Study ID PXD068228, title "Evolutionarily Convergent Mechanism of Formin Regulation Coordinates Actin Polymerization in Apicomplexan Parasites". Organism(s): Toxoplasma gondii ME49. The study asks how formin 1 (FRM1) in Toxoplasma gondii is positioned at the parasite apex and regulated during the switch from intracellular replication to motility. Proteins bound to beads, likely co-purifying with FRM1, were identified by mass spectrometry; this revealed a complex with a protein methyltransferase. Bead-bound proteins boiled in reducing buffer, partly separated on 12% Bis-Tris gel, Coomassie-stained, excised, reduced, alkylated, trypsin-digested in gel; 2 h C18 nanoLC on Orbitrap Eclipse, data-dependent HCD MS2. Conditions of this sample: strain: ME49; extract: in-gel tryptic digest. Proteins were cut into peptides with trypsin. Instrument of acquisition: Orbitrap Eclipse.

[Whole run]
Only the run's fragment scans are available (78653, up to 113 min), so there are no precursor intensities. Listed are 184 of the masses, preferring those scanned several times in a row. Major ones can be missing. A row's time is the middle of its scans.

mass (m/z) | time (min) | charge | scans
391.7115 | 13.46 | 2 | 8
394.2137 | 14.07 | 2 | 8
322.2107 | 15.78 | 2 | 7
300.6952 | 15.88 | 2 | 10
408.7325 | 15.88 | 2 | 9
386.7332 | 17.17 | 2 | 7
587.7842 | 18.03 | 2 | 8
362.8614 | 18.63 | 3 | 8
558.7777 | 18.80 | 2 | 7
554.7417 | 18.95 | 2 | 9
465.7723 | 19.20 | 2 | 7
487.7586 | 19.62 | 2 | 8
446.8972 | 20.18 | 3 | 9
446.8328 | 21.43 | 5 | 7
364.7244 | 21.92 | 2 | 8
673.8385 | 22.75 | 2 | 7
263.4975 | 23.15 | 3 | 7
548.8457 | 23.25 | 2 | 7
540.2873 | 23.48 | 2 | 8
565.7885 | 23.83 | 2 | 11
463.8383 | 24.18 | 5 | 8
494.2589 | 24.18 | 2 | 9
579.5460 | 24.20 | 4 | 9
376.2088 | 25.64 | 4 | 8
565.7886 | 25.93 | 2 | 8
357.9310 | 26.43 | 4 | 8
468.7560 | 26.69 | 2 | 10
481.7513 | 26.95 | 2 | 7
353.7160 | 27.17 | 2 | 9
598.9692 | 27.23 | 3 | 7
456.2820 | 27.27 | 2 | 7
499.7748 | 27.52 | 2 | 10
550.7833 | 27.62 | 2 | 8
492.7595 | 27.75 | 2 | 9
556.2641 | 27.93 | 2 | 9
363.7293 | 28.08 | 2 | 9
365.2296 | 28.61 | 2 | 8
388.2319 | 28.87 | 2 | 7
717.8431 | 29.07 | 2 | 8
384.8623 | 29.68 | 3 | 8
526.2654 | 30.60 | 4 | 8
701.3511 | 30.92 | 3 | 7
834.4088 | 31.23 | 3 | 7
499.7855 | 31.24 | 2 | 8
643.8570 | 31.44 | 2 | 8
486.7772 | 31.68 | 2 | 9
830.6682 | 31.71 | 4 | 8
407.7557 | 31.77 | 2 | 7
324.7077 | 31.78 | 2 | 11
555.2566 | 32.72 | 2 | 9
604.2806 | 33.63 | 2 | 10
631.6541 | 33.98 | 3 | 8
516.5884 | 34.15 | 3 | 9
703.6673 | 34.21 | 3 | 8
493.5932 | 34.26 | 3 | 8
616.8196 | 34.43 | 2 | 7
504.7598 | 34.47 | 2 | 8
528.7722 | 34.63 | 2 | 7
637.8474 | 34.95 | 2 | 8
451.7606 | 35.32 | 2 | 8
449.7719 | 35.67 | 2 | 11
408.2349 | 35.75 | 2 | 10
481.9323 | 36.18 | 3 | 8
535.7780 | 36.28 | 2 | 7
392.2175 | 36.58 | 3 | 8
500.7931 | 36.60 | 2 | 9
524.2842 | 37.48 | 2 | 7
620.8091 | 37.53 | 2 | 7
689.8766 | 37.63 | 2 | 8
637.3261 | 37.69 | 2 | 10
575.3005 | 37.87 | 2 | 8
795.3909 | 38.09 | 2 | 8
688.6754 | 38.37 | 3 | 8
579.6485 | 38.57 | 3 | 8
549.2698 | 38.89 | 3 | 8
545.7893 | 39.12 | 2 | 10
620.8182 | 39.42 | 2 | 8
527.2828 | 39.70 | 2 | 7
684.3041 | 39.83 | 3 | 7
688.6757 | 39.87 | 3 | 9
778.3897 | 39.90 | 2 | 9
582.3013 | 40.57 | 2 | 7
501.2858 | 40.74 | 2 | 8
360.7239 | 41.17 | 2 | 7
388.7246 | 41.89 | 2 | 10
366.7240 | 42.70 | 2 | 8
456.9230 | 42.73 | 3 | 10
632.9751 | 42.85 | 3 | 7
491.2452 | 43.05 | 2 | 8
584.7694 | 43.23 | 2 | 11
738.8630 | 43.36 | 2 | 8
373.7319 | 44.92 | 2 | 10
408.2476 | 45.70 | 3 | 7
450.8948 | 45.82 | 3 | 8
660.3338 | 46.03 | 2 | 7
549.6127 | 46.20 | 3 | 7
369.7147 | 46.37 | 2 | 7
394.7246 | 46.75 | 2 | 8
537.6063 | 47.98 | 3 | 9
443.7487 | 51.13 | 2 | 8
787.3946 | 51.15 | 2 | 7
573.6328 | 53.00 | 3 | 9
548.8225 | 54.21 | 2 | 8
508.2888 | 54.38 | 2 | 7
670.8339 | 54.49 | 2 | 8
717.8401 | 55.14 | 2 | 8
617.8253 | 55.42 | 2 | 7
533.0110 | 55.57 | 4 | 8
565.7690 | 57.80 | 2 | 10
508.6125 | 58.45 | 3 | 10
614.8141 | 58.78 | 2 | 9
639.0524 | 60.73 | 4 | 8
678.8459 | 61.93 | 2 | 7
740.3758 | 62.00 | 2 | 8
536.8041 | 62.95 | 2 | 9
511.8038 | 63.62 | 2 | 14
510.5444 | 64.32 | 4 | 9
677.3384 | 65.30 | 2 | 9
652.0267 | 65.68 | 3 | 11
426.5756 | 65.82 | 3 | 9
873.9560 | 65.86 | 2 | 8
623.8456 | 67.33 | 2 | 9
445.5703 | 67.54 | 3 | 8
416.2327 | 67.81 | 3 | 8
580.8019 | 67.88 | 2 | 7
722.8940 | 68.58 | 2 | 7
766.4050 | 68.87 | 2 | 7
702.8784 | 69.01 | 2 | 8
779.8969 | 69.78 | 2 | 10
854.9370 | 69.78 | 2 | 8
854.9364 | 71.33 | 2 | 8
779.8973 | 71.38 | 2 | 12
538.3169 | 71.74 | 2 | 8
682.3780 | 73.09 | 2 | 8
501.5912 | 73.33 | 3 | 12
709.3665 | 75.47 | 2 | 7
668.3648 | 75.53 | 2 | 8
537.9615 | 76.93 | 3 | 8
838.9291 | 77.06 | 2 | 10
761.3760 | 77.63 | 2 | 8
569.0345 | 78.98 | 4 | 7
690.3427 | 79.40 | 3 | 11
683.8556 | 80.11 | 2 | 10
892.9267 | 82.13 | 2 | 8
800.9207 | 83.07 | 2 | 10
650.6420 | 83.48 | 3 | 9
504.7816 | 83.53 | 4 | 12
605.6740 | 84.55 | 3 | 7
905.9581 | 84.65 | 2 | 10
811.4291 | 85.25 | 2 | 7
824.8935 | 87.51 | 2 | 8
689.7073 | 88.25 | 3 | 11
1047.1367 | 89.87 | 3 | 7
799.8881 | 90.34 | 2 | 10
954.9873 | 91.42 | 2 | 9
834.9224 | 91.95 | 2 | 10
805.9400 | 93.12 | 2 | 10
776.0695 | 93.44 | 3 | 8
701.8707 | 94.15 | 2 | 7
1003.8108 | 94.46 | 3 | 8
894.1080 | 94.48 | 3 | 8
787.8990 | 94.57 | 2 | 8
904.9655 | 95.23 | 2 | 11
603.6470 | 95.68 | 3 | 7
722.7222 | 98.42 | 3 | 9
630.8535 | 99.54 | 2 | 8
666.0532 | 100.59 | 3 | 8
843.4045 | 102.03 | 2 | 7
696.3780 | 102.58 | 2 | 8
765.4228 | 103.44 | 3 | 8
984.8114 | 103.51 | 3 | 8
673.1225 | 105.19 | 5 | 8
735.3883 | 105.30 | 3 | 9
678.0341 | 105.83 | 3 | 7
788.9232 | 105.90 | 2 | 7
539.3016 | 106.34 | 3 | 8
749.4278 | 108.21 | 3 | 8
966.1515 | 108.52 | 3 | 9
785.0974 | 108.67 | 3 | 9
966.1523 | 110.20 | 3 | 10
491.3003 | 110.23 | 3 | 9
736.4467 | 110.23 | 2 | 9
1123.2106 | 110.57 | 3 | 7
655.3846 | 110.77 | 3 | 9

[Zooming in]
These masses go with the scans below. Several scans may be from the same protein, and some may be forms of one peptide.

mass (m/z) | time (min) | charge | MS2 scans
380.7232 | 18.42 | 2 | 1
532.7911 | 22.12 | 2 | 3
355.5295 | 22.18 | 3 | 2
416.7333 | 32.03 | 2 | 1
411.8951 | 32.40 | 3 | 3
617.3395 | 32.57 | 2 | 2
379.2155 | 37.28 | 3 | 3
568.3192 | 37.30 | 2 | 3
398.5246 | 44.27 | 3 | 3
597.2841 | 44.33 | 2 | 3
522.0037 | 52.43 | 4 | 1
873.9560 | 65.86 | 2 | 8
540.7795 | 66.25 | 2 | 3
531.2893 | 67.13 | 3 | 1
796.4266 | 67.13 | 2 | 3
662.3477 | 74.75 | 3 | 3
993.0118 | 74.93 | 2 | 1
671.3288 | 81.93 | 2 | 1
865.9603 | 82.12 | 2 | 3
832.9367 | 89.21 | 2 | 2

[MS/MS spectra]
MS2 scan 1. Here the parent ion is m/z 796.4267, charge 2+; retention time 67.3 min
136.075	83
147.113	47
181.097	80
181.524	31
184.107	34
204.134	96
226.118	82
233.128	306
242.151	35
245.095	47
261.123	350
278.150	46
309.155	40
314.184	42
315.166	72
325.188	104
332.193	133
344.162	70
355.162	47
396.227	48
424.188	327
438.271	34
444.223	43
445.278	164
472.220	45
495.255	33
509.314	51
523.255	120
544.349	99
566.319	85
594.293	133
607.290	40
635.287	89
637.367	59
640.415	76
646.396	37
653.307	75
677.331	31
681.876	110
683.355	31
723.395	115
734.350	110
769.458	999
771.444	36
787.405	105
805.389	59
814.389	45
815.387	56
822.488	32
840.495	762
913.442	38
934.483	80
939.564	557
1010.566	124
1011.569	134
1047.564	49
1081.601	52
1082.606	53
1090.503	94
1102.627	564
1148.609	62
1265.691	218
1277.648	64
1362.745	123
Assignments:
147.113: y1 +K
204.134: y2 +G
332.193: y3 +Q
445.278: y4 +L
544.349: y5 +V
769.458: y7 +PQ
840.495: y8 +A
939.564: y9 +V
1102.627: y10 +Y
1265.691: y11 +Y
1362.745: y12 +P
681.876: y12 2+
314.184: y3-H2O
315.166: y3-NH3
723.395: y13-H2O 2+
309.155: b4-H2O
472.220: b5-H2O
635.287: b6-H2O
734.350: b7-H2O
805.389: b8-H2O
226.118: int. PQ
233.128: int. PY-CO
242.151: int. LQ
261.123: int. PY
325.188: int. PQV
396.227: int. VAPQ
424.188: int. PYY
438.271: int. PQVL
523.255: int. PYYV
594.293: int. PYYVA
136.075: Imm-Y
Likeliest peptide: AGTPYYVAPQVLQGK
Assignment confidence: 99%
Alternative assignments: none close
Source protein: Calcium-dependent protein kinase 1 (CDPK2A, S8F5F3)

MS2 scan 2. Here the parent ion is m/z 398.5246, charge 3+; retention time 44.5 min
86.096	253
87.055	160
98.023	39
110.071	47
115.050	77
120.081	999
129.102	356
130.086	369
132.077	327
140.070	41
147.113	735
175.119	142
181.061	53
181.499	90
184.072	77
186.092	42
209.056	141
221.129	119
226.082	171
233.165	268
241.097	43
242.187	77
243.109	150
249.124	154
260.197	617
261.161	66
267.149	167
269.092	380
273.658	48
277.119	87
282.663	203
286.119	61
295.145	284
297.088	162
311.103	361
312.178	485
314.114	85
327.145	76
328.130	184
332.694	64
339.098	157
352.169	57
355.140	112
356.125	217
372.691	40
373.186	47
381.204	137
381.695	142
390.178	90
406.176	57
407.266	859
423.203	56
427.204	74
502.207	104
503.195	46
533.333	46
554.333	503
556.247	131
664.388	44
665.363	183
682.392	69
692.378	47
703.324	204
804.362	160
Assignments:
175.119: y1 +R
312.178: y2 +H
427.204: y3 +D
556.247: y4 +E
804.362: y6 +TF
261.161: b2 +LF
233.165: a2
86.096: Imm-L/I
110.071: Imm-H
120.081: Imm-F
Likeliest peptide: LFETFEDHR
Assignment confidence: 99%
Alternative assignments: none close
Source protein: Calcium-dependent protein kinase 1 (CDPK2A, S8F5F3)

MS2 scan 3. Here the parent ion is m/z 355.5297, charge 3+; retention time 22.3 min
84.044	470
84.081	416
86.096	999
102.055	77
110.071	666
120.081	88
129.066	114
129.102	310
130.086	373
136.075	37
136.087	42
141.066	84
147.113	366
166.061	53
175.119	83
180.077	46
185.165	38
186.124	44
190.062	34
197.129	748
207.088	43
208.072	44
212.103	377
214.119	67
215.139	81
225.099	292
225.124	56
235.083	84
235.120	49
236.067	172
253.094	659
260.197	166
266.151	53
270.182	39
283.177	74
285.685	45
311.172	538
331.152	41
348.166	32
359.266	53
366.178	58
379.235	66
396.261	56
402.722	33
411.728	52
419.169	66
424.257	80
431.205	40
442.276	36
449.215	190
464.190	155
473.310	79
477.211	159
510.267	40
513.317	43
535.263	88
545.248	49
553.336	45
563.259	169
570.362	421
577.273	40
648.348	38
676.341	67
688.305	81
Assignments:
147.113: y1 +K
260.197: y2 +I
359.266: y3 +V
473.310: y4 +N
570.362: y5 +P
285.685: y5 2+
411.728: y7 2+ +DH
129.102: y1-H2O
130.086: y1-NH3
553.336: y5-NH3
402.722: y7-H2O 2+
225.124: b2-H2O
477.211: b4-H2O
688.305: b6-H2O
102.055: a1
215.139: a2
311.172: int. PNV
366.178: int. LDH
424.257: int. PNVI
464.190: int. DHPN
84.044: Imm-E-H2O
84.081: Imm-K-NH3
86.096: Imm-L/I
110.071: Imm-H
Likeliest peptide: ELDHPNVIK
Assignment confidence: 99%
Alternative assignments: none close
Source protein: Calcium-dependent protein kinase 1 (CDPK2A, S8F5F3)

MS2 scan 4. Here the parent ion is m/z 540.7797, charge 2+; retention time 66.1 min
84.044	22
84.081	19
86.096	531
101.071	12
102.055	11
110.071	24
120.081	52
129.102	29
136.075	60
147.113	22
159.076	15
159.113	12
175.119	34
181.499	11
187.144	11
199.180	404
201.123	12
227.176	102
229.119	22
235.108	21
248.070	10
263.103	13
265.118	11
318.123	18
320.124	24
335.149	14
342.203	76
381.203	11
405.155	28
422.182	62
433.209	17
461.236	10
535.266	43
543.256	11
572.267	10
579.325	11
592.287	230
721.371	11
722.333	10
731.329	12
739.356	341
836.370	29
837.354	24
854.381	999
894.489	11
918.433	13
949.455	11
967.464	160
Assignments:
175.119: y1 +R
335.149: y2 +C(+57.02)
422.182: y3 +S
535.266: y4 +L
592.287: y5 +G
739.356: y6 +F
854.381: y7 +D
967.464: y8 +I
227.176: b2 +II
342.203: b3 +D
318.123: y2-NH3
405.155: y3-NH3
722.333: y6-NH3
836.370: y7-H2O
837.354: y7-NH3
949.455: y8-H2O
199.180: a2
201.123: int. LS
229.119: int. ID
235.108: int. DF-CO
248.070: int. SC(+57.02)
263.103: int. DF
320.124: int. DFG
433.209: int. IDFG
86.096: Imm-L/I
120.081: Imm-F
Likeliest peptide: IIDFGLSC(+57.02)R
Assignment confidence: 99%
Alternative assignments: none close
Source protein: Calcium-dependent protein kinase 1 (CDPK2A, S8F5F3)

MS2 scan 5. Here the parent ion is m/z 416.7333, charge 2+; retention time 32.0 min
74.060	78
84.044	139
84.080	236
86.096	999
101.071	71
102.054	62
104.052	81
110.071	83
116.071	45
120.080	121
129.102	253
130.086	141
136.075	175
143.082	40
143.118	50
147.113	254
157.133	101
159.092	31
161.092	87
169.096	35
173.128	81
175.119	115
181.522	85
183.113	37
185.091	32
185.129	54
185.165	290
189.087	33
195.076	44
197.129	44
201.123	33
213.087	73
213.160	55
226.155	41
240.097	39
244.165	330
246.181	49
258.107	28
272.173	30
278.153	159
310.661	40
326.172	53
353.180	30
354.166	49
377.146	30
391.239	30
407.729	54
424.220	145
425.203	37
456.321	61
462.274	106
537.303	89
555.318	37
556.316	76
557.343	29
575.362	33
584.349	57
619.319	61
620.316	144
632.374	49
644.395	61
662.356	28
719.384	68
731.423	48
Assignments:
147.113: y1 +K
278.153: y2 +M
391.239: y3 +I
462.274: y4 +A
575.362: y5 +I
258.107: b2 +QE
555.318: b5 +IAI
129.102: y1-H2O
130.086: y1-NH3
240.097: b2-H2O
353.180: b3-H2O
354.166: b3-NH3
424.220: b4-H2O
425.203: b4-NH3
537.303: b5-H2O
101.071: a1
407.729: prec-H2O 2+
84.044: Imm-E-H2O
84.080: Imm-K-NH3
86.096: Imm-L/I
102.054: Imm-E
104.052: Imm-M
Likeliest peptide: QEIAIMK
Assignment confidence: 99%
Alternative assignments: none close
Source protein: Calcium-dependent protein kinase 1 (CDPK2A, S8F5F3)

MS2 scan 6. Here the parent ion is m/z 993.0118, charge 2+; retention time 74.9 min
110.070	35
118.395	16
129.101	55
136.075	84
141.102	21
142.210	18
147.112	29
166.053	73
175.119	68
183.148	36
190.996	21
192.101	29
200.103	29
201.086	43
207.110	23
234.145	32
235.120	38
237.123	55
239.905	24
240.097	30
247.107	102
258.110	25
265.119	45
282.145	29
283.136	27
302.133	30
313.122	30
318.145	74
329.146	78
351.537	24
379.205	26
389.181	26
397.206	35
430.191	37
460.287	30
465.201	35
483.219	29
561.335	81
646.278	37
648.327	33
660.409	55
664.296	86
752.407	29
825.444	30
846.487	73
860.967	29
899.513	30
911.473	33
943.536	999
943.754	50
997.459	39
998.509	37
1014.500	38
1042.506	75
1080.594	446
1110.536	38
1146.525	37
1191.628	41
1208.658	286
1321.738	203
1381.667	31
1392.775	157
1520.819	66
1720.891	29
Assignments:
175.119: y1 +R
460.287: y4 +TLA
561.335: y5 +T
660.409: y6 +V
846.487: y7 +W
943.536: y8 +P
1080.594: y9 +H
1208.658: y10 +Q
1321.738: y11 +L
1392.775: y12 +A
1520.819: y13 +Q
825.444: y14 2+ +E
1720.891: y15 +A
860.967: y15 2+
911.473: y16 2+ +T
265.119: b2 +YT
465.201: b4 +AE
664.296: b6 +QA
1042.506: b9 +LQH
1191.628: y10-NH3
752.407: y13-NH3 2+
247.107: b2-H2O
318.145: b3-H2O
646.278: b6-H2O
237.123: a2
1014.500: a9
200.103: int. QA
201.086: int. AE
235.120: int. HP
240.097: int. EQ-H2O
258.110: int. EQ
302.133: int. TAE
329.146: int. AEQ
430.191: int. TAEQ
110.070: Imm-H
136.075: Imm-Y
Likeliest peptide: YTAEQALQHPWVTTLAR
Assignment confidence: 99%
Alternative assignments: none close
Source protein: Calcium-dependent protein kinase 1 (CDPK2A, S8F5F3)

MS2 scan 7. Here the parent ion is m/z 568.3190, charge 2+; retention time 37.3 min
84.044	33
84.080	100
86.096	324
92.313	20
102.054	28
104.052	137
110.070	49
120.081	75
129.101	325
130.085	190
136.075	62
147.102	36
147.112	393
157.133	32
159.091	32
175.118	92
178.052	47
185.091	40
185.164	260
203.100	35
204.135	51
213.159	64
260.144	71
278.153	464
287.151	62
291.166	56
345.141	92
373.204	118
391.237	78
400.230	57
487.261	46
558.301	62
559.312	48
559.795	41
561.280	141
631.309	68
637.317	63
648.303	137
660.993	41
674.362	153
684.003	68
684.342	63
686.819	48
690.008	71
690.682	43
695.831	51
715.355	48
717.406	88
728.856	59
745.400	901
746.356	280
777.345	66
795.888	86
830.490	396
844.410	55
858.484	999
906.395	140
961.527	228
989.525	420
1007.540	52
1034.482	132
Compared with scan 5, the neutral mass is about 303.17 Da heavier. Recurring here: that scan's y1, y2 and y3. Moved by the same mass: that scan's b2 to 561.280 (b4 here), b5 to 858.484 (b7 here).
Assignments:
147.112: y1 +K
278.153: y2 +M
391.237: y3 +I
561.280: b4
674.362: b5 +I
745.400: b6 +A
373.204: b6 2+
858.484: b7 +I
989.525: b8 +M
129.101: y1-H2O
130.085: y1-NH3
260.144: y2-H2O
287.151: b2-NH3
717.406: a6
830.490: a7
961.527: a8
559.312: prec-H2O 2+
84.044: Imm-E-H2O
84.080: Imm-K-NH3
86.096: Imm-L/I
102.054: Imm-E
104.052: Imm-M
120.081: Imm-F
Likeliest peptide: FRQEIAIMK
Assignment confidence: 99%
Alternative assignments: none close
Source protein: Calcium-dependent protein kinase 1 (CDPK2A, S8F5F3)

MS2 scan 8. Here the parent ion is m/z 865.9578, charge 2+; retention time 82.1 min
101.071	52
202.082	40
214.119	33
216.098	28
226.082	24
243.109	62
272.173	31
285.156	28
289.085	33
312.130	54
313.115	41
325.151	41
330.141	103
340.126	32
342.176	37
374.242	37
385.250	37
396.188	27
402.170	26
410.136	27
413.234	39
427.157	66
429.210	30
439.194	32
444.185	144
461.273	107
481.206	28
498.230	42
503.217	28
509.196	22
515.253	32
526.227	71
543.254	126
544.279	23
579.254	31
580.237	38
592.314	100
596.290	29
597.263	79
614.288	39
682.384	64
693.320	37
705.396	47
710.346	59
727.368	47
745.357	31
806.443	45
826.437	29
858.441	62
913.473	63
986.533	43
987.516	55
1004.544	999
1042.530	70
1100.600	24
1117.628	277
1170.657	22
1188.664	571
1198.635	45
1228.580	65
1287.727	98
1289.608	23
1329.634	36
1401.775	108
Assignments:
374.242: y3 +NLK
461.273: y4 +S
592.314: y5 +M
705.396: y6 +L
806.443: y7 +T
1004.544: y9 +PT
1117.628: y10 +L
1188.664: y11 +A
1287.727: y12 +V
1401.775: y13 +N
202.082: b2 +NS
330.141: b3 +Q
444.185: b4 +N
543.254: b5 +V
614.288: b6 +A
727.368: b7 +L
986.533: y9-H2O
987.516: y9-NH3
1100.600: y10-NH3
1170.657: y11-H2O
312.130: b3-H2O
313.115: b3-NH3
427.157: b4-NH3
526.227: b5-NH3
597.263: b6-NH3
710.346: b7-NH3
214.119: int. NV
216.098: int. SQ
243.109: int. QN
285.156: int. NVA
342.176: int. QNV
429.210: int. SQNV
544.279: int. PTTLM
101.071: Imm-Q
Likeliest peptide: NSQNVALPTTLMSNLK
Assignment confidence: 99%
Alternative assignments: none close
Source protein: Calcium-dependent protein kinase 1 (CDPK2A, S8F5F3)

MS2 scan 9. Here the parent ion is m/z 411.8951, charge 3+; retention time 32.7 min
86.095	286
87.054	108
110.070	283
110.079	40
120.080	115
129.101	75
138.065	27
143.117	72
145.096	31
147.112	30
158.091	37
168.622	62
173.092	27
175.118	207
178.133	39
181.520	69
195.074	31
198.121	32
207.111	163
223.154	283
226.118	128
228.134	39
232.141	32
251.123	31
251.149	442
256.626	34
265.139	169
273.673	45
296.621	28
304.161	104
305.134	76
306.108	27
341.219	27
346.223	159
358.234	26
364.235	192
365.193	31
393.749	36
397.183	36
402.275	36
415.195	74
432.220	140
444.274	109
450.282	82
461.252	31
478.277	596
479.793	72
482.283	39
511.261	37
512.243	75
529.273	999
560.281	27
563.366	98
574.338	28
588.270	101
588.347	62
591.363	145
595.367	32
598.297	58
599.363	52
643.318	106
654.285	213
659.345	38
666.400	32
Assignments:
175.118: y1 +R
304.161: y2 +E
432.220: y3 +Q
529.273: y4 +P
265.139: y4 2+
643.318: y5 +N
251.149: b2 +HL
364.235: b3 +I
478.277: b4 +N
591.363: b5 +I
158.091: y1-NH3
415.195: y3-NH3
511.261: y4-H2O
512.243: y4-NH3
256.626: y4-NH3 2+
346.223: b3-H2O
461.252: b4-NH3
574.338: b5-NH3
223.154: a2
450.282: a4
563.366: a5
198.121: int. PQ-CO
226.118: int. PQ
228.134: int. IN
341.219: int. LIN
86.095: Imm-L/I
87.054: Imm-N
110.070: Imm-H
Likeliest peptide: HLININPQER
Assignment confidence: 99%
Alternative assignments: none close
Source protein: Calcium-dependent protein kinase 1 (CDPK2A, S8F5F3)

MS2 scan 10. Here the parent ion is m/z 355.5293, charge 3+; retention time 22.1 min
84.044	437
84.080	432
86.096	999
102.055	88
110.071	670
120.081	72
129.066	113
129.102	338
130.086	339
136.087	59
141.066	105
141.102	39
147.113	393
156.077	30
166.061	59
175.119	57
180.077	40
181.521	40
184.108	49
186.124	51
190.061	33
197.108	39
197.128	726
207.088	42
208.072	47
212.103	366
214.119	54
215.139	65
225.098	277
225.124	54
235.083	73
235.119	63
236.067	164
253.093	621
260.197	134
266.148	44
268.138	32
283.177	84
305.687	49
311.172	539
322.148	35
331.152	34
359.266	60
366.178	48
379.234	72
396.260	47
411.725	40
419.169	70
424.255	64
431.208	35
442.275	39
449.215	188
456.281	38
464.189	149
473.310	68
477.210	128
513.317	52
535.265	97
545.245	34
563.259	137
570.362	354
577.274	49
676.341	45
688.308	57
The same precursor as scan 3 and at about the same time. Shared peaks include scan 3's y1, y2, y3, y4, y5 and y7 2+.
Assignments:
147.113: y1 +K
260.197: y2 +I
359.266: y3 +V
473.310: y4 +N
570.362: y5 +P
411.725: y7 2+ +DH
129.102: y1-H2O
130.086: y1-NH3
456.281: y4-NH3
225.124: b2-H2O
477.210: b4-H2O
688.308: b6-H2O
102.055: a1
215.139: a2
311.172: int. PNV
366.178: int. LDH
424.255: int. PNVI
464.189: int. DHPN
84.044: Imm-E-H2O
84.080: Imm-K-NH3
86.096: Imm-L/I
110.071: Imm-H
Likeliest peptide: ELDHPNVIK
Assignment confidence: 99%
Alternative assignments: none close
Source protein: Calcium-dependent protein kinase 1 (CDPK2A, S8F5F3)

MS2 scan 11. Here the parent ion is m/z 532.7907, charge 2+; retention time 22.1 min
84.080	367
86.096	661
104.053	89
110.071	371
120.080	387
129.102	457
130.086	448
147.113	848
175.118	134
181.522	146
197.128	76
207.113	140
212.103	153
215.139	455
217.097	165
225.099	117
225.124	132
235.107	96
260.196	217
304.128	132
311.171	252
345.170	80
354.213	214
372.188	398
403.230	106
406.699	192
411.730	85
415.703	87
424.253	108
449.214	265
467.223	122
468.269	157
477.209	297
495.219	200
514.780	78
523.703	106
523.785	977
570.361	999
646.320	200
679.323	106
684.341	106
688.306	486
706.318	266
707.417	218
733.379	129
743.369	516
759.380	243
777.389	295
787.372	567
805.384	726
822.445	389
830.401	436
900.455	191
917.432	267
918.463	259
Same neutral mass as scan 3, at another charge and at about the same time. The peaks in common include scan 3's y1, y2, y5 and y7 2+.
Assignments:
147.113: y1 +K
260.196: y2 +I
570.361: y5 +PNV
707.417: y6 +H
354.213: y6 2+
822.445: y7 +D
411.730: y7 2+
468.269: y8 2+ +L
495.219: b4
706.318: b6 +PN
805.384: b7 +V
918.463: b8 +I
129.102: y1-H2O
130.086: y1-NH3
225.124: b2-H2O
477.209: b4-H2O
688.306: b6-H2O
787.372: b7-H2O
900.455: b8-H2O
215.139: a2
467.223: a4
777.389: a7
523.785: prec-H2O 2+
212.103: int. PN
311.171: int. PNV
424.253: int. PNVI
84.080: Imm-K-NH3
86.096: Imm-L/I
110.071: Imm-H
Likeliest peptide: ELDHPNVIK
Assignment confidence: 99%
Alternative assignments: none close
Source protein: Calcium-dependent protein kinase 1 (CDPK2A, S8F5F3)
Another precursor seems to contribute: FSSPDQVER [z=2] - y1 175.118, b2 235.107, y3 403.230, y6 743.369, y7 830.401, y8 917.432

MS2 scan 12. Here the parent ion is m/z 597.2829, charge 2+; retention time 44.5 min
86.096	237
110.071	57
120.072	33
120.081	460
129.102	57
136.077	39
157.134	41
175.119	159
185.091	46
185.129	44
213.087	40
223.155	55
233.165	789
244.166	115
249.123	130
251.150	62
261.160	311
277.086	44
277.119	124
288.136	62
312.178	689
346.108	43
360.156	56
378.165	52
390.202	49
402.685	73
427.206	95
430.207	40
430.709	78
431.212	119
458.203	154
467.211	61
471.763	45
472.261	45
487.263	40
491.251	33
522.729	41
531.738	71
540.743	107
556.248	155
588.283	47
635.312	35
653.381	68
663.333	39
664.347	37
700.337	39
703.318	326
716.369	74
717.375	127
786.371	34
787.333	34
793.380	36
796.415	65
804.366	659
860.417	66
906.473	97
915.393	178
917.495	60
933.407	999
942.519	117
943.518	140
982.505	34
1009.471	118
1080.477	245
Same neutral mass as scan 2, in a different charge state and at about the same time. Recurring here: that scan's b2, y1, y2, y3, y4 and y6.
Assignments:
175.119: y1 +R
312.178: y2 +H
427.206: y3 +D
556.248: y4 +E
703.318: y5 +F
804.366: y6 +T
402.685: y6 2+
933.407: y7 +E
467.211: y7 2+
1080.477: y8 +F
540.743: y8 2+
261.160: b2 +LF
390.202: b3 +E
491.251: b4 +T
787.333: y6-NH3
915.393: y7-H2O
458.203: y7-H2O 2+
531.738: y8-H2O 2+
233.165: a2
588.283: prec-H2O 2+
249.123: int. TF
277.119: int. FE
360.156: int. FET-H2O
378.165: int. FET
86.096: Imm-L/I
110.071: Imm-H
120.081: Imm-F
Likeliest peptide: LFETFEDHR
Assignment confidence: 99%
Alternative assignments: none close
Source protein: Calcium-dependent protein kinase 1 (CDPK2A, S8F5F3)

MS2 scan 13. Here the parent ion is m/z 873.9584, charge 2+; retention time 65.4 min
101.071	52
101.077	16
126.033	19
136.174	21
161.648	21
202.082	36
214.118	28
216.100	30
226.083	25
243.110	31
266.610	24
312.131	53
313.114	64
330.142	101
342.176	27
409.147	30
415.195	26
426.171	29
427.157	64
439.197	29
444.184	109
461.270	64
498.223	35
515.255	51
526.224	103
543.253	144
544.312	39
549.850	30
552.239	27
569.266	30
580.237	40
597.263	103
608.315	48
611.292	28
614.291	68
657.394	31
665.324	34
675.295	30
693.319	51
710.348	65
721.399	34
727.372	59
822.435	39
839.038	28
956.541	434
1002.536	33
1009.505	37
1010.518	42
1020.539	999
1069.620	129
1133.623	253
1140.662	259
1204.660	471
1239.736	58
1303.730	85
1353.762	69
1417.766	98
Compared with scan 8, the neutral mass is about 16.00 Da heavier. The peaks in common include that scan's b2, b3, b4, b5, b6, b7 and y4. Moved by the same mass: scan 8's y5 to 608.315, y6 to 721.399, y7 to 822.435, y9 to 1020.539, y10 to 1133.623.
Assignments:
461.270: y4
608.315: y5 +M(+15.99)
721.399: y6 +L
822.435: y7 +T
1020.539: y9 +PT
1133.623: y10 +L
1204.660: y11 +A
1303.730: y12 +V
1417.766: y13 +N
202.082: b2 +NS
330.142: b3 +Q
444.184: b4 +N
543.253: b5 +V
614.291: b6 +A
727.372: b7 +L
544.312: y5-CH4SO
657.394: y6-CH4SO
956.541: y9-CH4SO
1002.536: y9-H2O
1069.620: y10-CH4SO
1140.662: y11-CH4SO
1239.736: y12-CH4SO
312.131: b3-H2O
313.114: b3-NH3
426.171: b4-H2O
427.157: b4-NH3
526.224: b5-NH3
597.263: b6-NH3
710.348: b7-NH3
1009.505: b10-NH3
515.255: a5
214.118: int. NV
216.100: int. SQ
243.110: int. QN
342.176: int. QNV
101.071: Imm-Q
1010.518: b10-NH3 M+1
Likeliest peptide: NSQNVALPTTLM(+15.99)SNLK
Assignment confidence: 99%
Alternative assignments: none close
Source protein: Calcium-dependent protein kinase 1 (CDPK2A, S8F5F3)

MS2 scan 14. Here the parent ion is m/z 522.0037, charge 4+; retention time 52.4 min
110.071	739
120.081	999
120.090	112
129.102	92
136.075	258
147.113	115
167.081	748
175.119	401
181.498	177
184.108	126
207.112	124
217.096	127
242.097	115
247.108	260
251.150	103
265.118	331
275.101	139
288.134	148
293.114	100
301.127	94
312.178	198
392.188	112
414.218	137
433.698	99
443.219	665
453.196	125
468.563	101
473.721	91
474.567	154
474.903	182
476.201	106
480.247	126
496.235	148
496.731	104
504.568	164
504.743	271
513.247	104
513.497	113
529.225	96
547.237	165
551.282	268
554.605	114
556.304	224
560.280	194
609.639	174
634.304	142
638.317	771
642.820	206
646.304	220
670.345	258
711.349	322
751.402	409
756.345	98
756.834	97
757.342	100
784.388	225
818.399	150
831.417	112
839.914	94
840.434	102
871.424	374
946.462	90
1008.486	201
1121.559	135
Assignments:
175.119: y1 +R
312.178: y2 +H
443.219: y3 +M
556.304: y4 +I
670.345: y5 +N
784.388: y6 +N
871.424: y7 +S
1008.486: y8 +H
504.743: y8 2+
1121.559: y9 +L
642.820: y10 2+ +Y
711.349: y11 2+ +H
474.567: y11 3+
839.914: y14 2+ +SAV
560.280: y14 3+
496.235: y8-NH3 2+
634.304: y10-NH3 2+
242.097: b2-H2O
476.201: b4-H2O
547.237: b5-H2O
646.304: b6-H2O
392.188: b7-H2O 2+
473.721: b8-H2O 2+
756.345: b13-H2O 2+
756.834: b13-NH3 2+
251.150: int. LH
110.071: Imm-H
120.081: Imm-F
136.075: Imm-Y
474.903: y11 3+ M+1
757.342: b13-NH3 2+ M+1
Likeliest peptide: QMFSAVHYLHSNNIMHR
Assignment confidence: 99%
Alternative assignments: none close
Source protein: Calcium-dependent protein kinase 1 (CDPK2A, S8F5F3)

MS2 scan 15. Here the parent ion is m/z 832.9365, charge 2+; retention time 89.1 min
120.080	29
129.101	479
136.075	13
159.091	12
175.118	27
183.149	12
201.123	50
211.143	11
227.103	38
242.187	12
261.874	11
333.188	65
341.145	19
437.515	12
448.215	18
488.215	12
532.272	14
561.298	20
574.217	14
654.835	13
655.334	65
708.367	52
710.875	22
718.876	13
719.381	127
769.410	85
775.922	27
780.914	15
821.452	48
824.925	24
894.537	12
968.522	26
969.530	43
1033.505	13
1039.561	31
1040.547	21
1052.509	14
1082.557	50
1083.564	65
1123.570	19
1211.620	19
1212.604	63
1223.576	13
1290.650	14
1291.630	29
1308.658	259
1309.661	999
Assignments:
175.118: y1 +R
333.188: y3 +SA
448.215: y4 +D
561.298: y5 +L
708.367: y6 +F
821.452: y7 +L
968.522: y8 +F
1082.557: y9 +N
1211.620: y10 +E
1308.658: y11 +P
654.835: y11 2+
718.876: y12 2+ +K
1290.650: y11-H2O
1291.630: y11-NH3
201.123: a2
341.145: int. PEN
488.215: int. PENF
120.080: Imm-F
1083.564: y9 M+1
Likeliest peptide: DLKPENFLFLDSAR
Assignment confidence: 99%
Alternative assignments: none close
Source protein: Calcium-dependent protein kinase 1 (CDPK2A, S8F5F3)

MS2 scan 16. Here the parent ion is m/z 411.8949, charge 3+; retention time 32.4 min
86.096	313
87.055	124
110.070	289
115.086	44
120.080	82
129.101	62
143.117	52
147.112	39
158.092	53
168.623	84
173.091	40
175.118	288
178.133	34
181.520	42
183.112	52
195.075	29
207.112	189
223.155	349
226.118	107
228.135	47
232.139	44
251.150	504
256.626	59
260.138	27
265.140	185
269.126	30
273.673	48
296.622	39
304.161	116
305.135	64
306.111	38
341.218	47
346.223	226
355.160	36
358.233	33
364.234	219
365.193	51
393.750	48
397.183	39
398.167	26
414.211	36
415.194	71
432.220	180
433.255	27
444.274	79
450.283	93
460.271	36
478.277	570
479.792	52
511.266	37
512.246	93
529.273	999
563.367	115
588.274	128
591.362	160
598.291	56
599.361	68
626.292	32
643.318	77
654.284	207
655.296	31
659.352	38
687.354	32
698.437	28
Same precursor as scan 9 and at about the same time. Recurring here: that scan's b4, b5, y1, y2, y3, y4, y4 2+ and y5.
Assignments:
175.118: y1 +R
304.161: y2 +E
432.220: y3 +Q
529.273: y4 +P
265.140: y4 2+
643.318: y5 +N
251.150: b2 +HL
364.234: b3 +I
478.277: b4 +N
591.362: b5 +I
158.092: y1-NH3
414.211: y3-H2O
415.194: y3-NH3
511.266: y4-H2O
512.246: y4-NH3
256.626: y4-NH3 2+
626.292: y5-NH3
346.223: b3-H2O
460.271: b4-H2O
223.155: a2
450.283: a4
563.367: a5
226.118: int. PQ
228.135: int. IN
341.218: int. LIN
355.160: int. PQE
86.096: Imm-L/I
87.055: Imm-N
110.070: Imm-H
Likeliest peptide: HLININPQER
Assignment confidence: 99%
Alternative assignments: none close
Source protein: Calcium-dependent protein kinase 1 (CDPK2A, S8F5F3)

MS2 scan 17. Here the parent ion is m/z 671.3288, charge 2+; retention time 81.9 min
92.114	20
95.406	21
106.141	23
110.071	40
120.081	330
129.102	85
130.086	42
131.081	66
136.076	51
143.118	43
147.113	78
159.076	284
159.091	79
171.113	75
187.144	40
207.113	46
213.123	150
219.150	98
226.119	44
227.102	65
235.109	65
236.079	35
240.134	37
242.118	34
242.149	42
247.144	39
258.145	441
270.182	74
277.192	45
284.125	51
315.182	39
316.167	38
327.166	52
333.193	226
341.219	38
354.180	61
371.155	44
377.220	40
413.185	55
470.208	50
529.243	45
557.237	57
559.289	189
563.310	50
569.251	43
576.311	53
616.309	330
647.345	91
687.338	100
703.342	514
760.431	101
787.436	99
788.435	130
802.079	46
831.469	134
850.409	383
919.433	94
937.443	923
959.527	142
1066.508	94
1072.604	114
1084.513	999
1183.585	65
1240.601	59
Assignments:
147.113: y1 +K
333.193: y2 +W
559.289: y4 +PE
616.309: y5 +G
703.342: y6 +S
850.409: y7 +F
937.443: y8 +S
1084.513: y9 +F
1183.585: y10 +V
1240.601: y11 +G
159.076: b2 +TG
258.145: b3 +V
129.102: y1-H2O
130.086: y1-NH3
315.182: y2-H2O
316.167: y2-NH3
919.433: y8-H2O
1066.508: y9-H2O
240.134: b3-H2O
131.081: a2
207.113: int. FS-CO
219.150: int. VF-CO
227.102: int. PE
235.109: int. FS
247.144: int. VF
284.125: int. GPE
371.155: int. SGPE
413.185: int. PEW
120.081: Imm-F
159.091: Imm-W
Likeliest peptide: TGVFSFSGPEWK
Assignment confidence: 99%
Alternative assignments: none close
Source protein: Calcium-dependent protein kinase 1 (CDPK2A, S8F5F3)

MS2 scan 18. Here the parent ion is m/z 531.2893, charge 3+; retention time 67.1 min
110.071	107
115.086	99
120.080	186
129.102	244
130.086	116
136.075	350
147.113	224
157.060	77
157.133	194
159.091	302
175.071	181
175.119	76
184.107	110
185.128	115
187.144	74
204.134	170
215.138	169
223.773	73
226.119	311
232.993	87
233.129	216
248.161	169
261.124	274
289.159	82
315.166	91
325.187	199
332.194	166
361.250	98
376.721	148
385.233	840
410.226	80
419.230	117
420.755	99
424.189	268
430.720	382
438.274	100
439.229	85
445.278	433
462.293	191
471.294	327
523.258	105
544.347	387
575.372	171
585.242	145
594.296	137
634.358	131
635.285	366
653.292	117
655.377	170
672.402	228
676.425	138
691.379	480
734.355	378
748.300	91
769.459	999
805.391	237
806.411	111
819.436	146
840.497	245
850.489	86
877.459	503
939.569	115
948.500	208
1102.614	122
The same neutral mass as scan 1, in a different charge state and at about the same time. Shared peaks include scan 1's y2, y3, y4, y5, y7, y8, y9 and y10.
Assignments:
147.113: y1 +K
204.134: y2 +G
332.194: y3 +Q
445.278: y4 +L
544.347: y5 +V
672.402: y6 +Q
769.459: y7 +P
385.233: y7 2+
840.497: y8 +A
420.755: y8 2+
939.569: y9 +V
1102.614: y10 +Y
653.292: b6
129.102: y1-H2O
130.086: y1-NH3
315.166: y3-NH3
655.377: y6-NH3
376.721: y7-NH3 2+
635.285: b6-H2O
734.355: b7-H2O
805.391: b8-H2O
226.119: int. PQ
233.129: int. PY-CO
261.124: int. PY
325.187: int. PQV
424.189: int. PYY
438.274: int. PQVL
523.258: int. PYYV
594.296: int. PYYVA
136.075: Imm-Y
Likeliest peptide: AGTPYYVAPQVLQGK
Assignment confidence: 99%
Alternative assignments: none close
Source protein: Calcium-dependent protein kinase 1 (CDPK2A, S8F5F3)

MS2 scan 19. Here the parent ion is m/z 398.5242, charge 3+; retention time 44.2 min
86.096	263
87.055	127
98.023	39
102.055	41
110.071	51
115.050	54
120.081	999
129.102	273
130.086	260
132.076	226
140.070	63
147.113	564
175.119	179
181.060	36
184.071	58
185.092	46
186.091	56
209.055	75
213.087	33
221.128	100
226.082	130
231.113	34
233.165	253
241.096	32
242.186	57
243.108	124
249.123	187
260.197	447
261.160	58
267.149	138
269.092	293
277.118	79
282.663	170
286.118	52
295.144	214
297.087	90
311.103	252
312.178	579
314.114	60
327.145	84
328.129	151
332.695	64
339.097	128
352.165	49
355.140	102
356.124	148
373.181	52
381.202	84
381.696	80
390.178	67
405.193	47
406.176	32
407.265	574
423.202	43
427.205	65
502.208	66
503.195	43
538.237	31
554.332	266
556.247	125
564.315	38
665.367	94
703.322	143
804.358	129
Same neutral mass as scan 12, in a different charge state and at about the same time. Shared peaks include that scan's b2, y1, y2, y3, y4, y5 and y6.
Assignments:
175.119: y1 +R
312.178: y2 +H
427.205: y3 +D
556.247: y4 +E
703.322: y5 +F
352.165: y5 2+
804.358: y6 +T
261.160: b2 +LF
538.237: y4-H2O
233.165: a2
86.096: Imm-L/I
102.055: Imm-E
110.071: Imm-H
120.081: Imm-F
Likeliest peptide: LFETFEDHR
Assignment confidence: 99%
Alternative assignments: none close
Source protein: Calcium-dependent protein kinase 1 (CDPK2A, S8F5F3)

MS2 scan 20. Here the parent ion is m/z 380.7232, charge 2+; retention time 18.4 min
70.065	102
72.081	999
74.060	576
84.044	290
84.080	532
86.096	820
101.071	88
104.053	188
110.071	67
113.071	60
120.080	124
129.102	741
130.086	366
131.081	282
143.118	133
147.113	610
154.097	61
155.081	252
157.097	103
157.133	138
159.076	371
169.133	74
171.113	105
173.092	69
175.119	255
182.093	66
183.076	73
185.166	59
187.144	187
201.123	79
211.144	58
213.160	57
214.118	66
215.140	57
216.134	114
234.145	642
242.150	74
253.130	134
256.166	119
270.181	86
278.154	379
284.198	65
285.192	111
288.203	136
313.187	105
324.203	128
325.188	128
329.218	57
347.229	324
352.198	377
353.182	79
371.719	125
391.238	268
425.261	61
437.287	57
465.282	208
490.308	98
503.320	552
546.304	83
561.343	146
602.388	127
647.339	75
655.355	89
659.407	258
Assignments:
147.113: y1 +K
278.154: y2 +M
391.238: y3 +L
490.308: y4 +V
561.343: y5 +A
129.102: y1-H2O
130.086: y1-NH3
182.093: b2-H2O
183.076: b2-NH3
253.130: b3-H2O
352.198: b4-H2O
353.182: b4-NH3
465.282: b5-H2O
101.071: a1
371.719: prec-H2O 2+
242.150: int. AAV
284.198: int. AVL
72.081: Imm-V
84.044: Imm-Q-NH3
84.080: Imm-K-NH3
86.096: Imm-L/I
104.053: Imm-M
Likeliest peptide: QAAVLMK
Assignment confidence: 99%
Alternative assignments: none close
Source protein: Calcium-dependent protein kinase 1 (CDPK2A, S8F5F3)
Another precursor seems to contribute: TGVGVISK [z=2] - b2 159.076, y2 234.145, y3 347.229, y5 503.320, y6 602.388, y7 659.407

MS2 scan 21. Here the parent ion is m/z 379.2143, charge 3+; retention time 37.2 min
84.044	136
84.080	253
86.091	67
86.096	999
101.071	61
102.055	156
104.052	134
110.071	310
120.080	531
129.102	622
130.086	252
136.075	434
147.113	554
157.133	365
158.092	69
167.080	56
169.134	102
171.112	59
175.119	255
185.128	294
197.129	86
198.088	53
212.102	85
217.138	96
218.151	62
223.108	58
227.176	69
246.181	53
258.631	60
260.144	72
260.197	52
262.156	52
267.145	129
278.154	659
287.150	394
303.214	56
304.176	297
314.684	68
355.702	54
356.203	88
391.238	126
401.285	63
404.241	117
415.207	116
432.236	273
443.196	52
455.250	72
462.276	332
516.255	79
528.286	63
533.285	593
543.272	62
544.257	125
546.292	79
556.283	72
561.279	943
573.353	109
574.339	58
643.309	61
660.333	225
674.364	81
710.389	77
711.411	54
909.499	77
Same neutral mass as scan 7, in a different charge state and at about the same time. The peaks in common include that scan's b4, b5, y1, y2 and y3.
Assignments:
147.113: y1 +K
278.154: y2 +M
391.238: y3 +I
462.276: y4 +A
304.176: b2 +FR
432.236: b3 +Q
561.279: b4 +E
674.364: b5 +I
129.102: y1-H2O
130.086: y1-NH3
260.144: y2-H2O
287.150: b2-NH3
415.207: b3-NH3
543.272: b4-H2O
544.257: b4-NH3
404.241: a3
533.285: a4
157.133: int. IA-CO
185.128: int. IA
84.044: Imm-E-H2O
84.080: Imm-K-NH3
86.096: Imm-L/I
101.071: Imm-Q
102.055: Imm-E
104.052: Imm-M
120.080: Imm-F
Likeliest peptide: FRQEIAIMK
Assignment confidence: 99%
Alternative assignments: none close
Source protein: Calcium-dependent protein kinase 1 (CDPK2A, S8F5F3)

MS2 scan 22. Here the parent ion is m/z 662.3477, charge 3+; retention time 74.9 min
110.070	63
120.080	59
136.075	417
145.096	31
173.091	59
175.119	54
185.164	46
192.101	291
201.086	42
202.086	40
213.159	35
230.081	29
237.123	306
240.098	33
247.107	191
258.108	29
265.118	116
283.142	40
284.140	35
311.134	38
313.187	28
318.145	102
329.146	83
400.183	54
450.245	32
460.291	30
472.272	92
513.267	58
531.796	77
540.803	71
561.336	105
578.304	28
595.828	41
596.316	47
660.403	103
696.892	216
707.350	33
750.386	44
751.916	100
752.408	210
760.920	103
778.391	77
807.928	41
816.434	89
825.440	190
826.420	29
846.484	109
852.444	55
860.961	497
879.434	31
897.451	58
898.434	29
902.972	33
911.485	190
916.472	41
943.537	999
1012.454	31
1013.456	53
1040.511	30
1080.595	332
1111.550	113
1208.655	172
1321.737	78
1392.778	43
The same neutral mass as scan 6, in a different charge state and at about the same time. Shared peaks include that scan's y8, y9, y10, y11, y12, y14 2+, y15 2+ and y16 2+.
Assignments:
175.119: y1 +R
460.291: y4 +TLA
561.336: y5 +T
660.403: y6 +V
846.484: y7 +W
943.537: y8 +P
472.272: y8 2+
1080.595: y9 +H
540.803: y9 2+
1208.655: y10 +Q
1321.737: y11 +L
1392.778: y12 +A
696.892: y12 2+
760.920: y13 2+ +Q
825.440: y14 2+ +E
860.961: y15 2+ +A
911.485: y16 2+ +T
265.118: b2 +YT
531.796: y9-H2O 2+
595.828: y10-H2O 2+
596.316: y10-NH3 2+
751.916: y13-H2O 2+
752.408: y13-NH3 2+
816.434: y14-H2O 2+
852.444: y15-NH3 2+
902.972: y16-NH3 2+
247.107: b2-H2O
318.145: b3-H2O
897.451: b16-NH3 2+
237.123: a2
145.096: int. TA-CO
173.091: int. TA
201.086: int. AE
240.098: int. EQ-H2O
258.108: int. EQ
284.140: int. PW
311.134: int. AEQ-H2O
313.187: int. QAL
329.146: int. AEQ
400.183: int. AEQA
450.245: int. ALQH
110.070: Imm-H
136.075: Imm-Y
Likeliest peptide: YTAEQALQHPWVTTLAR
Assignment confidence: 99%
Alternative assignments: none close
Source protein: Calcium-dependent protein kinase 1 (CDPK2A, S8F5F3)

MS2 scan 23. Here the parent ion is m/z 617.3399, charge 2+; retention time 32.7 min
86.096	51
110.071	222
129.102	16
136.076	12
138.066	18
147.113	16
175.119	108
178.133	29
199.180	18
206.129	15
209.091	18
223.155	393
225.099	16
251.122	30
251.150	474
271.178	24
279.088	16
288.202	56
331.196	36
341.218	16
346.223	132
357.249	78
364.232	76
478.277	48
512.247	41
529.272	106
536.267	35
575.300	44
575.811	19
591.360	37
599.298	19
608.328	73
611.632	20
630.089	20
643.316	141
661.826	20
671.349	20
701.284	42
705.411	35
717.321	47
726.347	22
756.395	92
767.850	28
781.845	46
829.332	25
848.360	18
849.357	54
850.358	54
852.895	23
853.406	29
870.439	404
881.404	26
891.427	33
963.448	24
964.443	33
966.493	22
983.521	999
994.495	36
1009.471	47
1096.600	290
Same neutral mass as scan 9, in a different charge state and at about the same time. Recurring here: that scan's b2, b3, b4, b5, y1, y4 and y5.
Assignments:
175.119: y1 +R
529.272: y4 +PQE
643.316: y5 +N
756.395: y6 +I
870.439: y7 +N
983.521: y8 +I
1096.600: y9 +L
251.150: b2 +HL
364.232: b3 +I
478.277: b4 +N
591.360: b5 +I
705.411: b6 +N
512.247: y4-NH3
853.406: y7-NH3
966.493: y8-NH3
346.223: b3-H2O
223.155: a2
608.328: prec-H2O 2+
341.218: int. LIN
86.096: Imm-L/I
110.071: Imm-H
Likeliest peptide: HLININPQER
Assignment confidence: 99%
Alternative assignments: none close
Source protein: Calcium-dependent protein kinase 1 (CDPK2A, S8F5F3)

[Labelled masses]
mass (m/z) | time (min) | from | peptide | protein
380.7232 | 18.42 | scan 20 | QAAVLMK | CDPK2A
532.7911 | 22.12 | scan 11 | ELDHPNVIK | CDPK2A
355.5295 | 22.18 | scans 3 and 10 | ELDHPNVIK | CDPK2A
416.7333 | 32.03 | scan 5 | QEIAIMK | CDPK2A
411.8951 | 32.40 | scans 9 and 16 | HLININPQER | CDPK2A
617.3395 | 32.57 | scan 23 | HLININPQER | CDPK2A
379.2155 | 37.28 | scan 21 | FRQEIAIMK | CDPK2A
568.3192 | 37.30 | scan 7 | FRQEIAIMK | CDPK2A
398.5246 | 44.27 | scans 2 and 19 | LFETFEDHR | CDPK2A
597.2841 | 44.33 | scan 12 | LFETFEDHR | CDPK2A
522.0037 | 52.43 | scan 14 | QMFSAVHYLHSNNIMHR | CDPK2A
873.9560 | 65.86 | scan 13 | NSQNVALPTTLM(+15.99)SNLK | CDPK2A
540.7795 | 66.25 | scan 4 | IIDFGLSC(+57.02)R | CDPK2A
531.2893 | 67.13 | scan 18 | AGTPYYVAPQVLQGK | CDPK2A
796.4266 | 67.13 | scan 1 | AGTPYYVAPQVLQGK | CDPK2A
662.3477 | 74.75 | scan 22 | YTAEQALQHPWVTTLAR | CDPK2A
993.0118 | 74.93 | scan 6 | YTAEQALQHPWVTTLAR | CDPK2A
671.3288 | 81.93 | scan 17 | TGVFSFSGPEWK | CDPK2A
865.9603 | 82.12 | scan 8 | NSQNVALPTTLMSNLK | CDPK2A
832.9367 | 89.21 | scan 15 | DLKPENFLFLDSAR | CDPK2A

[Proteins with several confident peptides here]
- Scans 1, 2, 3, 4, 5, 6, 7, 8, 9, 10, 11, 12, 13, 14, 15, 16, 17, 18, 19, 20, 21, 22 and 23: 13 peptides of Calcium-dependent protein kinase 1 (CDPK2A, S8F5F3). These scans cover residues 318-344, 372-409, 415-423, 434-448, 486-497 and 509-551 of its 786 residues.